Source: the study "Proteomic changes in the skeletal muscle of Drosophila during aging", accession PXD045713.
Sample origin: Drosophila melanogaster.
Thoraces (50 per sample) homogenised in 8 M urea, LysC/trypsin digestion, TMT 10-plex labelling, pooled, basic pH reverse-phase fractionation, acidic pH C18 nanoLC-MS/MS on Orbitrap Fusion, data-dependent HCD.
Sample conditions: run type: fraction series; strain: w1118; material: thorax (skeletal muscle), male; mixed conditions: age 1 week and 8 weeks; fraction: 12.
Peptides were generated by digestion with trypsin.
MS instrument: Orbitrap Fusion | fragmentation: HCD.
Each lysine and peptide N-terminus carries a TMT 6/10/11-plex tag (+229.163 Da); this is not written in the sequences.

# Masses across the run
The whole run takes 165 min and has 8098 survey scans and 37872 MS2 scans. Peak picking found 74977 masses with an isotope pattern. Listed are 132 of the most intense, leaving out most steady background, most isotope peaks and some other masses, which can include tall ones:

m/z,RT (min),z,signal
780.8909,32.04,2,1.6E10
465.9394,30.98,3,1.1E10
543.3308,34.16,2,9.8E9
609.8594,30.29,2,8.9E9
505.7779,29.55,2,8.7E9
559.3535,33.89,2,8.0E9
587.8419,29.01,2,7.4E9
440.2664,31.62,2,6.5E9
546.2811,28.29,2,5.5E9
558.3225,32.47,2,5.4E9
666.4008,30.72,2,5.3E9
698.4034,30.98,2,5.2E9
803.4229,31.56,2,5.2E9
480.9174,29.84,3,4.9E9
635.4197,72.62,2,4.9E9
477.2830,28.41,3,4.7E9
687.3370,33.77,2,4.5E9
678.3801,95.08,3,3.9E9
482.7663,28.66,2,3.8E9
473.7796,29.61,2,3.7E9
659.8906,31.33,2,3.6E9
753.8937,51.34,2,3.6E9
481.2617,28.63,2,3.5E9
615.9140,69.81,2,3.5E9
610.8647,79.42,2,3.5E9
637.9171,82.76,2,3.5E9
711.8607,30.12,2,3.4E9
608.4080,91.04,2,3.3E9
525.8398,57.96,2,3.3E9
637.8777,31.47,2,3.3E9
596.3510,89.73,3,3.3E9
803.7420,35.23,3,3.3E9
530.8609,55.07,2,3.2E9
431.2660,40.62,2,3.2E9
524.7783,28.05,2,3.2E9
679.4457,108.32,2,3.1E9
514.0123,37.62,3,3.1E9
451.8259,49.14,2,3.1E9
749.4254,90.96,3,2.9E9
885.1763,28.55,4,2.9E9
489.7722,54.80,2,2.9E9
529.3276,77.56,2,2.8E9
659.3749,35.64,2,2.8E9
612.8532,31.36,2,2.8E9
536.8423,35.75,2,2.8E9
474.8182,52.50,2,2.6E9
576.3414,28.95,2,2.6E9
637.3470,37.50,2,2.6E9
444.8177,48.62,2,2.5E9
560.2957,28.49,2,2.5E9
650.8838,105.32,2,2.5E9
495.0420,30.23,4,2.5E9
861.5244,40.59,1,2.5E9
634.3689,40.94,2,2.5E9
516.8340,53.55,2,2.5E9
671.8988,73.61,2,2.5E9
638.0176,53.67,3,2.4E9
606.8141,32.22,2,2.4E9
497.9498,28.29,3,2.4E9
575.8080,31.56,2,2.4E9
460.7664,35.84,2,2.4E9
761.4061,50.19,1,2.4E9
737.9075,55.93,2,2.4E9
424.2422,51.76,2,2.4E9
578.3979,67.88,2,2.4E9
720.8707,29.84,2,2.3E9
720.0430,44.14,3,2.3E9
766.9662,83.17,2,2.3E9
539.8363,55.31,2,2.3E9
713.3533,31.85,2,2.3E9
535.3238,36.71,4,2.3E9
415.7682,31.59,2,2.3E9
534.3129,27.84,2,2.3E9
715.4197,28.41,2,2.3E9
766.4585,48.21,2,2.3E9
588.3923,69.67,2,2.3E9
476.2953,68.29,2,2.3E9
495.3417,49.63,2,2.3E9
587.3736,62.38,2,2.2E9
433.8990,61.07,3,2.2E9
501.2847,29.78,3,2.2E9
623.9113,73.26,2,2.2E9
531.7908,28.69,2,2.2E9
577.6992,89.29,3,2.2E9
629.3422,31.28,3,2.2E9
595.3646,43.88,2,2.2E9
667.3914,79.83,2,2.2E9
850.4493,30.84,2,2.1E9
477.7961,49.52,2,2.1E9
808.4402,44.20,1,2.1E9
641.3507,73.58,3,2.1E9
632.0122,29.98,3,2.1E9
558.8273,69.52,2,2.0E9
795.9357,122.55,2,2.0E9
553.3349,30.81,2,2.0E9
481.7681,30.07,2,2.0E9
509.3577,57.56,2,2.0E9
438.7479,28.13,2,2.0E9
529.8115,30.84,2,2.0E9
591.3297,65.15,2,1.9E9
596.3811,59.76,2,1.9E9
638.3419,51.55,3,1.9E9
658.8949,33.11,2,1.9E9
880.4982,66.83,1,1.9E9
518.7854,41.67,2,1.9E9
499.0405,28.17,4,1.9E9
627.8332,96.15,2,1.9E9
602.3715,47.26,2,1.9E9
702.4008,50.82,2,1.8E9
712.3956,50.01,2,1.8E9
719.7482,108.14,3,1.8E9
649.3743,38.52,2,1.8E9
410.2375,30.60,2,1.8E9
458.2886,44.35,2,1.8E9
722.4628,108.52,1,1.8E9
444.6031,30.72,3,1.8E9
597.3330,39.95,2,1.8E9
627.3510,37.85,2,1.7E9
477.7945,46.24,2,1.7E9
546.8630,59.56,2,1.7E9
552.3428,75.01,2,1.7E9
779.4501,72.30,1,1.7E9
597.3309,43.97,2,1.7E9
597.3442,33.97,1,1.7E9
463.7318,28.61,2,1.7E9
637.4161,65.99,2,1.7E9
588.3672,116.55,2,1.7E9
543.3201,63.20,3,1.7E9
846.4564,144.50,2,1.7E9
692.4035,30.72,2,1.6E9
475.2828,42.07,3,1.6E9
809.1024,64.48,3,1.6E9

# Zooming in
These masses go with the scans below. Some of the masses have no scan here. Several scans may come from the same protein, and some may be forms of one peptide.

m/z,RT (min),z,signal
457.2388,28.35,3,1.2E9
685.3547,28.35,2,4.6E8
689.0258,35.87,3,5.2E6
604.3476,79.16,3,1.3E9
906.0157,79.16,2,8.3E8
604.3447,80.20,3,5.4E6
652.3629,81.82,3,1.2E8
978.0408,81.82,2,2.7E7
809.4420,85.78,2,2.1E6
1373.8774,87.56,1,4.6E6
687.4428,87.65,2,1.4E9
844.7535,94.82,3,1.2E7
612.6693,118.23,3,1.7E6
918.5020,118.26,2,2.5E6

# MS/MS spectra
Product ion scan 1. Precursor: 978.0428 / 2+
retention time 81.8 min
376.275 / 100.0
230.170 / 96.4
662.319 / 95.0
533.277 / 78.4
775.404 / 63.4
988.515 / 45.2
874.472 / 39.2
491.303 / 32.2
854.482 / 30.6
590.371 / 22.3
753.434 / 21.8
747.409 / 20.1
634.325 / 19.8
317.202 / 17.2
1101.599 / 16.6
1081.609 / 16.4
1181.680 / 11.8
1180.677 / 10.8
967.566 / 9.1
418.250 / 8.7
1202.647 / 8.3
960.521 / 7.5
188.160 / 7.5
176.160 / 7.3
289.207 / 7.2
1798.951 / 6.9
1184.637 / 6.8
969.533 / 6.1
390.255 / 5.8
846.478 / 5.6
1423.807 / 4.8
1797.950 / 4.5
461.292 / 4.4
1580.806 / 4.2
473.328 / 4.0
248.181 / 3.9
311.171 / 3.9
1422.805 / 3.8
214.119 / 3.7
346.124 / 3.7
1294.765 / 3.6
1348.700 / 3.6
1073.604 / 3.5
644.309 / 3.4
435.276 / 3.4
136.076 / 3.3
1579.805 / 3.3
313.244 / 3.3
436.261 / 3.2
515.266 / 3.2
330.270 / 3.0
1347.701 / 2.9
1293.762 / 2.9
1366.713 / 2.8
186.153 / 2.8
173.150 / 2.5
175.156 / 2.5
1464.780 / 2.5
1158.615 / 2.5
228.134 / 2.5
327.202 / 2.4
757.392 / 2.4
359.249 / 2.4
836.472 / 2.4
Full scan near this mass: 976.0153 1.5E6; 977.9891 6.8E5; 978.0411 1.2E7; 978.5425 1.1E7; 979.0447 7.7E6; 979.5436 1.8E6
Ranked matches: {"STDEIVNITYVDK": "almost certain, 99%"}
From: Adrenodoxin-like protein 1, mitochondrial (Fdx1, P37193)
Labelled peaks: y1 = 376.275, y2 = 491.303, y3 = 590.371, y4 = 753.434, y5 = 854.482, y6 = 967.566, y7 = 1081.609, y8 = 1180.677, y9 = 1293.762, y10 = 1422.805, b1 = 317.202, b2 = 418.250, b3 = 533.277, b4 = 662.319, b5 = 775.404, b6 = 874.472, b7 = 988.515, b8 = 1101.599, b9 = 1202.647, b11 = 1464.780, b12 = 1579.805, y1-NH3 = 359.249, y5-H2O = 836.472, b3-H2O = 515.266, b4-H2O = 644.309, b5-H2O = 757.392, b9-H2O = 1184.637, b10-H2O = 1347.701, a1 = 289.207, a2 = 390.255, a4 = 634.325, a5 = 747.409, a6 = 846.478, a7 = 960.521, a8 = 1073.604, prec-NH3²⁺ = 969.533, internal-VN = 214.119, internal-NI = 228.134, internal-IVN = 327.202, internal-TDE = 346.124, imm Y = 136.076, tag ion = 230.170, y8 iso1 = 1181.680, y9 iso1 = 1294.765, b10-H2O iso1 = 1348.700, y10 iso1 = 1423.807, b12 iso1 = 1580.806

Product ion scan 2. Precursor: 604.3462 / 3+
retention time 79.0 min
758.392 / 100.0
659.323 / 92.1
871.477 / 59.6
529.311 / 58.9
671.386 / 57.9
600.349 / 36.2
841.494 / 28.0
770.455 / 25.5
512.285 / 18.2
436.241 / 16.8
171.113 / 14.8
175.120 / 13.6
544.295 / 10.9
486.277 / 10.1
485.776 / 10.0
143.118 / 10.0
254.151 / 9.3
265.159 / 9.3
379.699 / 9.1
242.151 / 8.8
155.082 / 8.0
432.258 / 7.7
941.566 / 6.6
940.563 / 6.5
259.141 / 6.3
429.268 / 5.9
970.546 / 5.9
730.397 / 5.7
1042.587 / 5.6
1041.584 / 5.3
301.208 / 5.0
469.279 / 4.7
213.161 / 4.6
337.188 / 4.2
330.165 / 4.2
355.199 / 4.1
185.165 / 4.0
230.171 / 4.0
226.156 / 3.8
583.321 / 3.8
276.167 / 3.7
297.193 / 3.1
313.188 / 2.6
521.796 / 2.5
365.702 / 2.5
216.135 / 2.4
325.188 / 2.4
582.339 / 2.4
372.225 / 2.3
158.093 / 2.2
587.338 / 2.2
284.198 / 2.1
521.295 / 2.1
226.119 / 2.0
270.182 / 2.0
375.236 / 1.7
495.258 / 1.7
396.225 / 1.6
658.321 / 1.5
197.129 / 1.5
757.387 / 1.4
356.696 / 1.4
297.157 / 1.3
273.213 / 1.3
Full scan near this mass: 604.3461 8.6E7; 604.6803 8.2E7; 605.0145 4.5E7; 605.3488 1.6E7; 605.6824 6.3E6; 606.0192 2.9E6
Ranked matches: {"AQDDVLVAVAAPGVTR": "almost certain, 99%"}
From: LP08340p (A9UNH0)
Labelled peaks: y1 = 175.120, y2 = 276.167, y3 = 375.236, y4 = 432.258, y5 = 529.311, y5²⁺ = 265.159, y6 = 600.349, y7 = 671.386, y8 = 770.455, y9 = 841.494, y10 = 940.563, b1 = 301.208, b2 = 429.268, b3 = 544.295, b4 = 659.323, b5 = 758.392, b6 = 871.477, b7 = 970.546, b8 = 1041.584, y1-NH3 = 158.093, y2-NH3 = 259.141, y5-NH3 = 512.285, y6-H2O = 582.339, y6-NH3 = 583.321, a1 = 273.213, a5 = 730.397, internal-VA-CO = 143.118, internal-PG = 155.082, internal-VA = 171.113, internal-VL-CO = 185.165, internal-VL = 213.161, internal-APG = 226.119, internal-AVA = 242.151, internal-PGV = 254.151, internal-VAV = 270.182, internal-LVA = 284.198, internal-AAPG = 297.157, internal-AVAA = 313.188, internal-APGV = 325.188, internal-PGVT = 355.199, tag ion = 230.171, y10 iso1 = 941.566, b8 iso1 = 1042.587

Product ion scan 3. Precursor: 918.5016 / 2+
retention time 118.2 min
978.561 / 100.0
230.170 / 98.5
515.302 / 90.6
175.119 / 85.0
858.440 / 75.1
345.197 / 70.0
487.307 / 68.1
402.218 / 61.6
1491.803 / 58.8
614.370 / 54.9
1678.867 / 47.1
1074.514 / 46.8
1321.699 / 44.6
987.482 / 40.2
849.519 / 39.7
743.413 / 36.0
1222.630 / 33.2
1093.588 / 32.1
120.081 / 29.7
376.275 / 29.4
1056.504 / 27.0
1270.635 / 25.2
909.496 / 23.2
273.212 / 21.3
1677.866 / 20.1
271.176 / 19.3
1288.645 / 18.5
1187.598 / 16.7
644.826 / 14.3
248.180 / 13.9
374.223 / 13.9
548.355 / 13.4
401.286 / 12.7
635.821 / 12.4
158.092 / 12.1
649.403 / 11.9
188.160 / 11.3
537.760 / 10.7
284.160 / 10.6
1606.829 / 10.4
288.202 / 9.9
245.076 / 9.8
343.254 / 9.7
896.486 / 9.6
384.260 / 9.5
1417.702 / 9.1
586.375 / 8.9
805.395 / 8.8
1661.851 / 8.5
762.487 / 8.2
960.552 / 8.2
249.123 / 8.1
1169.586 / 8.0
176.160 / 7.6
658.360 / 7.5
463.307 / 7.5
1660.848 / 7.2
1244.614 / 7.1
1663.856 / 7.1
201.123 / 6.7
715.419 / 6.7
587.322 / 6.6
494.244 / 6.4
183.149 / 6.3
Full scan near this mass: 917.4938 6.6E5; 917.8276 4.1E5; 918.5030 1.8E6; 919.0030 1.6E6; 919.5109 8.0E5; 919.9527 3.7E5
Ranked matches: {"DGIVEDESLTFLLR": "almost certain, 99%"}
From: Ubiquitin-protein ligase E3C (Dmel\CG3356, Q9W196)
Labelled peaks: y1 = 175.119, y2 = 288.202, y3 = 401.286, y4 = 548.355, y5 = 649.403, y6 = 762.487, y7 = 849.519, y8 = 978.561, y9 = 1093.588, y10 = 1222.630, y11 = 1321.699, y13 = 1491.803, b1 = 345.197, b2 = 402.218, b3 = 515.302, b4 = 614.370, b5 = 743.413, b6 = 858.440, b7 = 987.482, b8 = 1074.514, b9 = 1187.598, b10 = 1288.645, y1-NH3 = 158.092, y2-NH3 = 271.176, y3-NH3 = 384.260, y8-H2O = 960.552, b8-H2O = 1056.504, b9-H2O = 1169.586, b10-H2O = 1270.635, b11-H2O = 1417.702, a2 = 374.223, a3 = 487.307, a4 = 586.375, a5 = 715.419, prec-H2O²⁺ = 909.496, internal-SL = 201.123, internal-ED = 245.076, internal-TF = 249.123, imm F = 120.081, tag ion = 230.170

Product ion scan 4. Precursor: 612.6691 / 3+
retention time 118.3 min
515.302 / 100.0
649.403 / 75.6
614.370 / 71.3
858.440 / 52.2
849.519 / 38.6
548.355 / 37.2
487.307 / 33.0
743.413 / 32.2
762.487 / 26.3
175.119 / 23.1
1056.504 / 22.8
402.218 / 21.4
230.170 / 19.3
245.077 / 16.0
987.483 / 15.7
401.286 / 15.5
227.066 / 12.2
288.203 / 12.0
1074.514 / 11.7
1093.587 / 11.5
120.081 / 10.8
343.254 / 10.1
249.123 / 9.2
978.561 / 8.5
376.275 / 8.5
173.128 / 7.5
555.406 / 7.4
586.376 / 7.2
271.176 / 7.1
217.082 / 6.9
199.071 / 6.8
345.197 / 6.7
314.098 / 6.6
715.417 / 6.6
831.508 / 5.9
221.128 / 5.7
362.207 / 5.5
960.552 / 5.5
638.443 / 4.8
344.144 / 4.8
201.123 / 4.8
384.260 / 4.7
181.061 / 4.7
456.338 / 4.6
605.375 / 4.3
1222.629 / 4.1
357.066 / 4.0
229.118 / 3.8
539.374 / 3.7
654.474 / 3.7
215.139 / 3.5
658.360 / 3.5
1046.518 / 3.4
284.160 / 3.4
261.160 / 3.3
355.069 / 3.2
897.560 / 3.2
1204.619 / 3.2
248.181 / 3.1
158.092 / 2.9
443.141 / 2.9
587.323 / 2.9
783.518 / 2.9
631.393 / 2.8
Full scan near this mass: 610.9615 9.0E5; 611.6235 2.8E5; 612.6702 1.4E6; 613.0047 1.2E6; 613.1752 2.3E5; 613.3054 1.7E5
Same neutral mass as scan 3, in a different charge state and at about the same time. Recurring here: that scan's y3, y4, y5, y6, y7, y8, y9 and y10.
Ranked matches: {"DGIVEDESLTFLLR": "almost certain, 99%"}
From: Ubiquitin-protein ligase E3C (Dmel\CG3356, Q9W196)
Labelled peaks: y1 = 175.119, y2 = 288.203, y3 = 401.286, y4 = 548.355, y5 = 649.403, y6 = 762.487, y7 = 849.519, y8 = 978.561, y9 = 1093.587, y10 = 1222.629, b1 = 345.197, b2 = 402.218, b3 = 515.302, b4 = 614.370, b5 = 743.413, b6 = 858.440, b7 = 987.483, b8 = 1074.514, y1-NH3 = 158.092, y2-NH3 = 271.176, y3-NH3 = 384.260, y5-H2O = 631.393, y7-H2O = 831.508, y8-H2O = 960.552, y10-H2O = 1204.619, b8-H2O = 1056.504, a3 = 487.307, a4 = 586.376, a5 = 715.417, a8 = 1046.518, internal-SL-CO = 173.128, internal-ES-H2O = 199.071, internal-SL = 201.123, internal-LT = 215.139, internal-ES = 217.082, internal-TF-CO = 221.128, internal-ED-H2O = 227.066, internal-VE = 229.118, internal-ED = 245.077, internal-TF = 249.123, internal-FL = 261.160, internal-VED = 344.144, internal-LTF = 362.207, imm F = 120.081, tag ion = 230.170

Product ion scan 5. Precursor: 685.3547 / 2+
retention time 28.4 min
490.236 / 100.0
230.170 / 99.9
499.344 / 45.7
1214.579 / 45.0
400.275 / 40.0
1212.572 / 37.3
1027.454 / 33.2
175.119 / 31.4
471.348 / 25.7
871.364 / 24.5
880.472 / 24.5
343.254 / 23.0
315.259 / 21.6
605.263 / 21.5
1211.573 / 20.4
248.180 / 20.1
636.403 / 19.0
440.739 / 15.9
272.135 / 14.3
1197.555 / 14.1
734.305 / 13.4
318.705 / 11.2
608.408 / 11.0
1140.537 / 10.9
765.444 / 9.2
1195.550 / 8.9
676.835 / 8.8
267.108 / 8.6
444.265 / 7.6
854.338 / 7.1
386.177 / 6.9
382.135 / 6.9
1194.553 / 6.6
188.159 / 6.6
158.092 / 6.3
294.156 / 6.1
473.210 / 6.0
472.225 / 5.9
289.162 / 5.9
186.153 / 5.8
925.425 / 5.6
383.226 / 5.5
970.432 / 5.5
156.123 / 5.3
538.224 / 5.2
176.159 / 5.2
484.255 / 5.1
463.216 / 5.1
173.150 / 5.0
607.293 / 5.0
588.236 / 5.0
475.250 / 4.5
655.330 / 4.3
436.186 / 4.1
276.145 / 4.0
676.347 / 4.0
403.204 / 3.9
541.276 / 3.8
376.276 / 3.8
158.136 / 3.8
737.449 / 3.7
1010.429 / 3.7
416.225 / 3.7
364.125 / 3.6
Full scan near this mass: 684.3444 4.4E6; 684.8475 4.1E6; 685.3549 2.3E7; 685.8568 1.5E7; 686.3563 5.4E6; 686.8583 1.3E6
Ranked matches: {"LGVHEDSNNR": "almost certain, 99%"}
From: Heat shock protein 83 (Hsp83, P02828)
Labelled peaks: y1 = 175.119, y2 = 289.162, y3 = 403.204, y4 = 490.236, y5 = 605.263, y6 = 734.305, y7 = 871.364, y7²⁺ = 436.186, y8 = 970.432, y9 = 1027.454, b1 = 343.254, b2 = 400.275, b3 = 499.344, b4 = 636.403, b5 = 765.444, b5²⁺ = 383.226, b6 = 880.472, b6²⁺ = 440.739, b7²⁺ = 484.255, b8²⁺ = 541.276, y1-NH3 = 158.092, y2-NH3 = 272.135, y3-NH3 = 386.177, y4-H2O = 472.225, y4-NH3 = 473.210, y5-NH3 = 588.236, y7-NH3 = 854.338, y9-NH3 = 1010.429, b7-H2O²⁺ = 475.250, a1 = 315.259, a3 = 471.348, a4 = 608.408, a5 = 737.449, prec-H2O²⁺ = 676.347, prec-NH3²⁺ = 676.835, internal-HE = 267.108, internal-GVH = 294.156, internal-HED-H2O = 364.125, internal-HED = 382.135, tag ion = 230.170

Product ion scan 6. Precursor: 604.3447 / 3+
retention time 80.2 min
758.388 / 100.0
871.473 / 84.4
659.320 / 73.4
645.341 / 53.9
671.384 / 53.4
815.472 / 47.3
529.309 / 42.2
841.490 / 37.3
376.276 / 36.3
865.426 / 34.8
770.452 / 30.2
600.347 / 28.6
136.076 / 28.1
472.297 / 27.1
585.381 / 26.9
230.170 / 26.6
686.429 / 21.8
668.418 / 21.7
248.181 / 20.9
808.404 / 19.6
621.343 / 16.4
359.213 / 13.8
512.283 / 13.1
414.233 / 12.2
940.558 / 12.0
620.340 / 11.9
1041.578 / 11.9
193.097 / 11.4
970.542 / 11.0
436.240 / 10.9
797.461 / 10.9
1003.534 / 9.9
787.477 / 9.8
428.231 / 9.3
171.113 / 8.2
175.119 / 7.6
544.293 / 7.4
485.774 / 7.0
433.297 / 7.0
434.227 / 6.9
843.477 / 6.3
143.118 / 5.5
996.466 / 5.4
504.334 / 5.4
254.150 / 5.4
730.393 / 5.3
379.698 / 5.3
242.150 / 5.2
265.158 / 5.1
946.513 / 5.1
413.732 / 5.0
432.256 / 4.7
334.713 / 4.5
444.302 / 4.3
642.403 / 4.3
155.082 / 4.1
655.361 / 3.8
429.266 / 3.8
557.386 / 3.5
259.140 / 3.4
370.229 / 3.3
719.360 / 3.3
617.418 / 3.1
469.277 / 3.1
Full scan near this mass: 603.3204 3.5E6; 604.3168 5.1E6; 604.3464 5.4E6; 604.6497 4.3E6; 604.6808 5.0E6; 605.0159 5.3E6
The same precursor as scan 2. Shared peaks include scan 2's y4, y5, y5²⁺, y6, y7, y8, y9 and y10.
Ranked matches: {"AQDDVLVAVAAPGVTR": "almost certain, 99%"}
From: LP08340p (A9UNH0)
Labelled peaks: y1 = 175.119, y4 = 432.256, y5 = 529.309, y5²⁺ = 265.158, y6 = 600.347, y7 = 671.384, y8 = 770.452, y9 = 841.490, y10 = 940.558, b2 = 429.266, b3 = 544.293, b4 = 659.320, b5 = 758.388, b6 = 871.473, b7 = 970.542, b8 = 1041.578, y2-NH3 = 259.140, y5-NH3 = 512.283, a5 = 730.393, a6 = 843.477, internal-VA-CO = 143.118, internal-PG = 155.082, internal-VA = 171.113, internal-AVA = 242.150, internal-PGV = 254.150, tag ion = 230.170

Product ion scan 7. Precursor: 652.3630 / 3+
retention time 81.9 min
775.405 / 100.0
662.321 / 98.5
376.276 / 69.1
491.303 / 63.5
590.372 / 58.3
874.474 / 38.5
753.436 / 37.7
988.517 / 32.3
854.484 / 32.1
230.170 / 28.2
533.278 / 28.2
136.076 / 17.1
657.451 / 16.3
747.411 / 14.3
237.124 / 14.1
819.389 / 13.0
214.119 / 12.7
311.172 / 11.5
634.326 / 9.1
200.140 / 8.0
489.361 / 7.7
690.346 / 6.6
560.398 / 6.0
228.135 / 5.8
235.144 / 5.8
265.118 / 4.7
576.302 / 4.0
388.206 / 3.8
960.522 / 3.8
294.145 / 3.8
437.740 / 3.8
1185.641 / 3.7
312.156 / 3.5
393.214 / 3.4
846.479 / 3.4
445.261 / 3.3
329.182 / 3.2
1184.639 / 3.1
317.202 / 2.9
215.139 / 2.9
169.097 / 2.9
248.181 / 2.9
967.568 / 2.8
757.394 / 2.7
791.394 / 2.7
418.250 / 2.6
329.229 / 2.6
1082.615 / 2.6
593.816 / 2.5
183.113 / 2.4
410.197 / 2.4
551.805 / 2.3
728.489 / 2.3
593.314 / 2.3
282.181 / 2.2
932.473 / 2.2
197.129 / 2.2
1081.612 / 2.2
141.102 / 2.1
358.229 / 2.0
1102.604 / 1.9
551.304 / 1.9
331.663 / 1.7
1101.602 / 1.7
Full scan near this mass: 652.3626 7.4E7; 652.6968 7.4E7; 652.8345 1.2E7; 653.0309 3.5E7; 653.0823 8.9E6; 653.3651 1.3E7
Same neutral mass as scan 1, at another charge and at about the same time. Recurring here: that scan's b8, y1, y2, y3, y4, y5, y6 and y7.
Ranked matches: {"STDEIVNITYVDK": "almost certain, 99%"}
From: Adrenodoxin-like protein 1, mitochondrial (Fdx1, P37193)
Labelled peaks: y1 = 376.276, y2 = 491.303, y3 = 590.372, y4 = 753.436, y5 = 854.484, y6 = 967.568, y7 = 1081.612, b1 = 317.202, b2 = 418.250, b3 = 533.278, b4 = 662.321, b5 = 775.405, b6 = 874.474, b7 = 988.517, b8 = 1101.602, b5-H2O = 757.394, b9-H2O = 1184.639, a4 = 634.326, a5 = 747.411, a6 = 846.479, a7 = 960.522, internal-IT-H2O = 197.129, internal-NI-CO = 200.140, internal-VN = 214.119, internal-IT = 215.139, internal-NI = 228.135, internal-TY-CO = 237.124, internal-TY = 265.118, internal-NIT-H2O = 311.172, internal-NIT = 329.182, imm Y = 136.076, tag ion = 230.170, y7 iso1 = 1082.615, b8 iso1 = 1102.604, b9-H2O iso1 = 1185.641

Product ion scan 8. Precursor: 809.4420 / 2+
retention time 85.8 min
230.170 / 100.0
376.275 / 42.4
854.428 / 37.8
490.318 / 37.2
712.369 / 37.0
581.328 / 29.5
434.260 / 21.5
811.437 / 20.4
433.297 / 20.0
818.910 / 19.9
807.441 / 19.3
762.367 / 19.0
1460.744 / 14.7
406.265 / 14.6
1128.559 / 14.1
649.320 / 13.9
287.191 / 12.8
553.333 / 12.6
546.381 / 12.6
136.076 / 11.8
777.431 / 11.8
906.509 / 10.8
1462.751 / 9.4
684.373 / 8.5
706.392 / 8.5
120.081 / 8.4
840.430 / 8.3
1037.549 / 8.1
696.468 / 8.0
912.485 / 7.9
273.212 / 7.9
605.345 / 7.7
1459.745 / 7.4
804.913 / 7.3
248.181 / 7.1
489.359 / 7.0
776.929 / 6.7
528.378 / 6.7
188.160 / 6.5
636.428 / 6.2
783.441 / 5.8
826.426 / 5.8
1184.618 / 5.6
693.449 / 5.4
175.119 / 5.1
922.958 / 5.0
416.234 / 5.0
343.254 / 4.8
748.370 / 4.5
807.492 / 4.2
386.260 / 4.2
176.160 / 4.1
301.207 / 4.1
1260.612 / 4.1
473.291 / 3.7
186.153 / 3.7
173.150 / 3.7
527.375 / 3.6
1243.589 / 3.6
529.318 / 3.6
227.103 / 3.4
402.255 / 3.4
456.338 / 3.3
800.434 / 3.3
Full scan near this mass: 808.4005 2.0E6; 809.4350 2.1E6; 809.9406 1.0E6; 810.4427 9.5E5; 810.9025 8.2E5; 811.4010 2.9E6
Ranked matches: {"GFFMVTTDNK": "almost certain, 99%"}
From: Ubiquitin-protein ligase E3C (Dmel\CG3356, Q9W196)
Labelled peaks: y1 = 376.275, y2 = 490.318, y3 = 605.345, y4 = 706.392, y5 = 807.441, y6 = 906.509, y7 = 1037.549, y8 = 1184.618, b1 = 287.191, b2 = 434.260, b3 = 581.328, b4 = 712.369, b5 = 811.437, b6 = 912.485, b8 = 1128.559, y2-NH3 = 473.291, a2 = 406.265, a3 = 553.333, a4 = 684.373, a5 = 783.441, prec-H2O²⁺ = 800.434, imm F = 120.081, tag ion = 230.170

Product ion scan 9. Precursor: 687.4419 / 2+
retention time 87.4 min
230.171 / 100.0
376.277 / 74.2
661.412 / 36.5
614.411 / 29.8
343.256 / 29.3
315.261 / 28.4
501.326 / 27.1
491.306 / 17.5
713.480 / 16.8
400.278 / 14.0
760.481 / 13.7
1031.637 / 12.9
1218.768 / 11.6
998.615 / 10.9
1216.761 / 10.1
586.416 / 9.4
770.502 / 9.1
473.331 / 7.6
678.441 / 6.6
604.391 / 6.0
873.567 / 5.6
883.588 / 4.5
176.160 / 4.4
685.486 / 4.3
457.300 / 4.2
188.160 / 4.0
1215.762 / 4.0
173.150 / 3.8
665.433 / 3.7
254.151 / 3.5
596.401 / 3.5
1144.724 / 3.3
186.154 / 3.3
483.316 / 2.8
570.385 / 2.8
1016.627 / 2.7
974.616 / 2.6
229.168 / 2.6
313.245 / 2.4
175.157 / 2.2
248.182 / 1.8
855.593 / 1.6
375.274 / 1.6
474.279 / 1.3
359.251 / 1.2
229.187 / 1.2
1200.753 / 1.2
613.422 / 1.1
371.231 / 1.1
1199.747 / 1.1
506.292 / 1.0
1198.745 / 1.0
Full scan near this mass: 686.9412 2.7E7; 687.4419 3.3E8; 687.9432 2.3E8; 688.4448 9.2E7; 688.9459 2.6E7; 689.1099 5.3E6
Ranked matches: {"IGTLVGIDK": "almost certain, 99%"}
From: NADH dehydrogenase [ubiquinone] 1 alpha subcomplex subunit 12 (ND-B17.2, Q9VQD7)
Labelled peaks: y1 = 376.277, y2 = 491.306, y3 = 604.391, y4 = 661.412, y5 = 760.481, y6 = 873.567, y7 = 974.616, y8 = 1031.637, b1 = 343.256, b2 = 400.278, b3 = 501.326, b4 = 614.411, b5 = 713.480, b6 = 770.502, b7 = 883.588, b8 = 998.615, y1-NH3 = 359.251, y2-NH3 = 474.279, b3-H2O = 483.316, b4-H2O = 596.401, a1 = 315.261, a3 = 473.331, a4 = 586.416, a5 = 685.486, a7 = 855.593, prec-H2O²⁺ = 678.441, internal-GTLV = 371.231, tag ion = 230.171

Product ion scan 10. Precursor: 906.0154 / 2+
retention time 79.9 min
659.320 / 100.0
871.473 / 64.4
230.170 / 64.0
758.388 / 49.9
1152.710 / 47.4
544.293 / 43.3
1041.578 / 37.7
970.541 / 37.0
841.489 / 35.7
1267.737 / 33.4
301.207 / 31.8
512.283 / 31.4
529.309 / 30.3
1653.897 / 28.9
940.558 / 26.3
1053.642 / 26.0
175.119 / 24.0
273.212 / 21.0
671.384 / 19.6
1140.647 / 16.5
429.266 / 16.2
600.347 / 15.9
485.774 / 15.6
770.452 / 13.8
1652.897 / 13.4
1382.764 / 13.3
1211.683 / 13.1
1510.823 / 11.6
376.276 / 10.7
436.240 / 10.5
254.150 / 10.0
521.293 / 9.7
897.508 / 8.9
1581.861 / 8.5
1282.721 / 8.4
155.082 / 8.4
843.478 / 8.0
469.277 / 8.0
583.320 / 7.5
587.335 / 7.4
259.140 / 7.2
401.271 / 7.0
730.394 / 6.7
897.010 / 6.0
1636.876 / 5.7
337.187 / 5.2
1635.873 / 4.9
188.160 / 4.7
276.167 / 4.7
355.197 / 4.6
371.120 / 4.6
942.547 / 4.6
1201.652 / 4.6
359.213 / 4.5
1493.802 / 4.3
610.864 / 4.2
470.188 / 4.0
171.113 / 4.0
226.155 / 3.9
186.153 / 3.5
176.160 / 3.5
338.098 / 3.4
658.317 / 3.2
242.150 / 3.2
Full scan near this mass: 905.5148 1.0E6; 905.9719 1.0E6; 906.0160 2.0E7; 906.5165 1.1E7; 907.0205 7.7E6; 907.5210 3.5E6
The same neutral mass as scan 2, in a different charge state. Shared peaks include that scan's y1, y2, y5, y6, y7, y8, y9 and y10.
Ranked matches: {"AQDDVLVAVAAPGVTR": "almost certain, 99%"}
From: LP08340p (A9UNH0)
Labelled peaks: y1 = 175.119, y2 = 276.167, y5 = 529.309, y6 = 600.347, y7 = 671.384, y8 = 770.452, y9 = 841.489, y10 = 940.558, y11 = 1053.642, y12 = 1152.710, y13 = 1267.737, y14 = 1382.764, y15 = 1510.823, b1 = 301.207, b2 = 429.266, b3 = 544.293, b4 = 659.320, b5 = 758.388, b6 = 871.473, b7 = 970.541, b8 = 1041.578, b9 = 1140.647, b10 = 1211.683, b11 = 1282.721, y2-NH3 = 259.140, y5-NH3 = 512.283, y6-NH3 = 583.320, y15-NH3 = 1493.802, a1 = 273.212, a2 = 401.271, a5 = 730.394, a6 = 843.478, a7 = 942.547, prec-H2O²⁺ = 897.010, prec-NH3²⁺ = 897.508, internal-PG = 155.082, internal-VA = 171.113, internal-AVA = 242.150, internal-PGV = 254.150, internal-PGVT = 355.197, tag ion = 230.170

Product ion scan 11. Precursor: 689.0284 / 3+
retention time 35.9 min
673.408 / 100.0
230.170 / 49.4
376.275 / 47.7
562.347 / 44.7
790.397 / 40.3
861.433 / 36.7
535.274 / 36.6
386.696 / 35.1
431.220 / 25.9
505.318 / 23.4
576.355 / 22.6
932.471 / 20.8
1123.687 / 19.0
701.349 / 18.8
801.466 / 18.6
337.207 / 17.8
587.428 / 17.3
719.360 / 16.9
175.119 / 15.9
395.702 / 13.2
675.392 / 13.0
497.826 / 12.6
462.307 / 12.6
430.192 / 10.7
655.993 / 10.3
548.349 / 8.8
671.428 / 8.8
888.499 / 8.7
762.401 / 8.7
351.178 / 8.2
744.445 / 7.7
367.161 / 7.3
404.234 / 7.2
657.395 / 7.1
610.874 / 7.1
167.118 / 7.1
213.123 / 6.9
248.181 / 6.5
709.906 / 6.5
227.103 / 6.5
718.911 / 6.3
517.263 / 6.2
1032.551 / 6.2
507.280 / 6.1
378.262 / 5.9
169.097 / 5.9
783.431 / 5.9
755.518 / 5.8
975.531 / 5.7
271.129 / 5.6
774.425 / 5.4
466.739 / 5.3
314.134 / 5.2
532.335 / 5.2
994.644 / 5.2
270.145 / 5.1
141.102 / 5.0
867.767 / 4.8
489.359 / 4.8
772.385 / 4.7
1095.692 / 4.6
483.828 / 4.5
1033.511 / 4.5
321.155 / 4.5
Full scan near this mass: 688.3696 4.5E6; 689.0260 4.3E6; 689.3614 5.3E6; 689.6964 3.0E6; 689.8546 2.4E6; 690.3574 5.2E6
Ranked matches: {"SSMPSAAATGSSGAPAEK": "almost certain, 99%"}
From: Open rectifier potassium channel protein 1 (Ork1, Q94526)
Labelled peaks: y1 = 376.275, y2 = 505.318, y3 = 576.355, y4 = 673.408, y4²⁺ = 337.207, y5 = 744.445, y6 = 801.466, y7 = 888.499, y8 = 975.531, y9 = 1032.551, b2 = 404.234, b3 = 535.274, b5 = 719.360, b6 = 790.397, b7 = 861.433, b8 = 932.471, b9 = 1033.511, b3-H2O = 517.263, b5-H2O = 701.349, b6-H2O = 772.385, a3 = 507.280, a6 = 762.401, internal-AP-CO = 141.102, internal-AP = 169.097, tag ion = 230.170

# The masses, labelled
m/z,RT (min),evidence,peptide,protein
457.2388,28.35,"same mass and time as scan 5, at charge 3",LGVHEDSNNR,Hsp83
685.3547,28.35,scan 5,LGVHEDSNNR,Hsp83
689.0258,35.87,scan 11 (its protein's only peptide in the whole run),SSMPSAAATGSSGAPAEK,Ork1 (rests on one peptide)
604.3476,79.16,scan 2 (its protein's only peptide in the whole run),AQDDVLVAVAAPGVTR,LP08340p (A9UNH0) (rests on one peptide)
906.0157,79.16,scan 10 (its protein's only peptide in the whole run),AQDDVLVAVAAPGVTR,LP08340p (A9UNH0) (rests on one peptide)
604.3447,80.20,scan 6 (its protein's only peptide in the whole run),AQDDVLVAVAAPGVTR,LP08340p (A9UNH0) (rests on one peptide)
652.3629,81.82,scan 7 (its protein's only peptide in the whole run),STDEIVNITYVDK,Fdx1 (rests on one peptide)
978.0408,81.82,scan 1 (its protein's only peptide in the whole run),STDEIVNITYVDK,Fdx1 (rests on one peptide)
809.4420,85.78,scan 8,GFFMVTTDNK,Ubiquitin-protein ligase E3C (Q9W196)
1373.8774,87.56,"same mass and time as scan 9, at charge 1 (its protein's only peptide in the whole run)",IGTLVGIDK,ND-B17.2 (rests on one peptide)
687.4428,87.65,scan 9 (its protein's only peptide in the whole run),IGTLVGIDK,ND-B17.2 (rests on one peptide)
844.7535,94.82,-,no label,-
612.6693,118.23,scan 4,DGIVEDESLTFLLR,Ubiquitin-protein ligase E3C (Q9W196)
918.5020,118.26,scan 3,DGIVEDESLTFLLR,Ubiquitin-protein ligase E3C (Q9W196)

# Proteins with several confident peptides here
- Scans 3, 4 and 8: 2 peptides of Ubiquitin-protein ligase E3C (Dmel\CG3356, Q9W196). These scans cover residues 82-95 and 831-840 of its 1122 residues.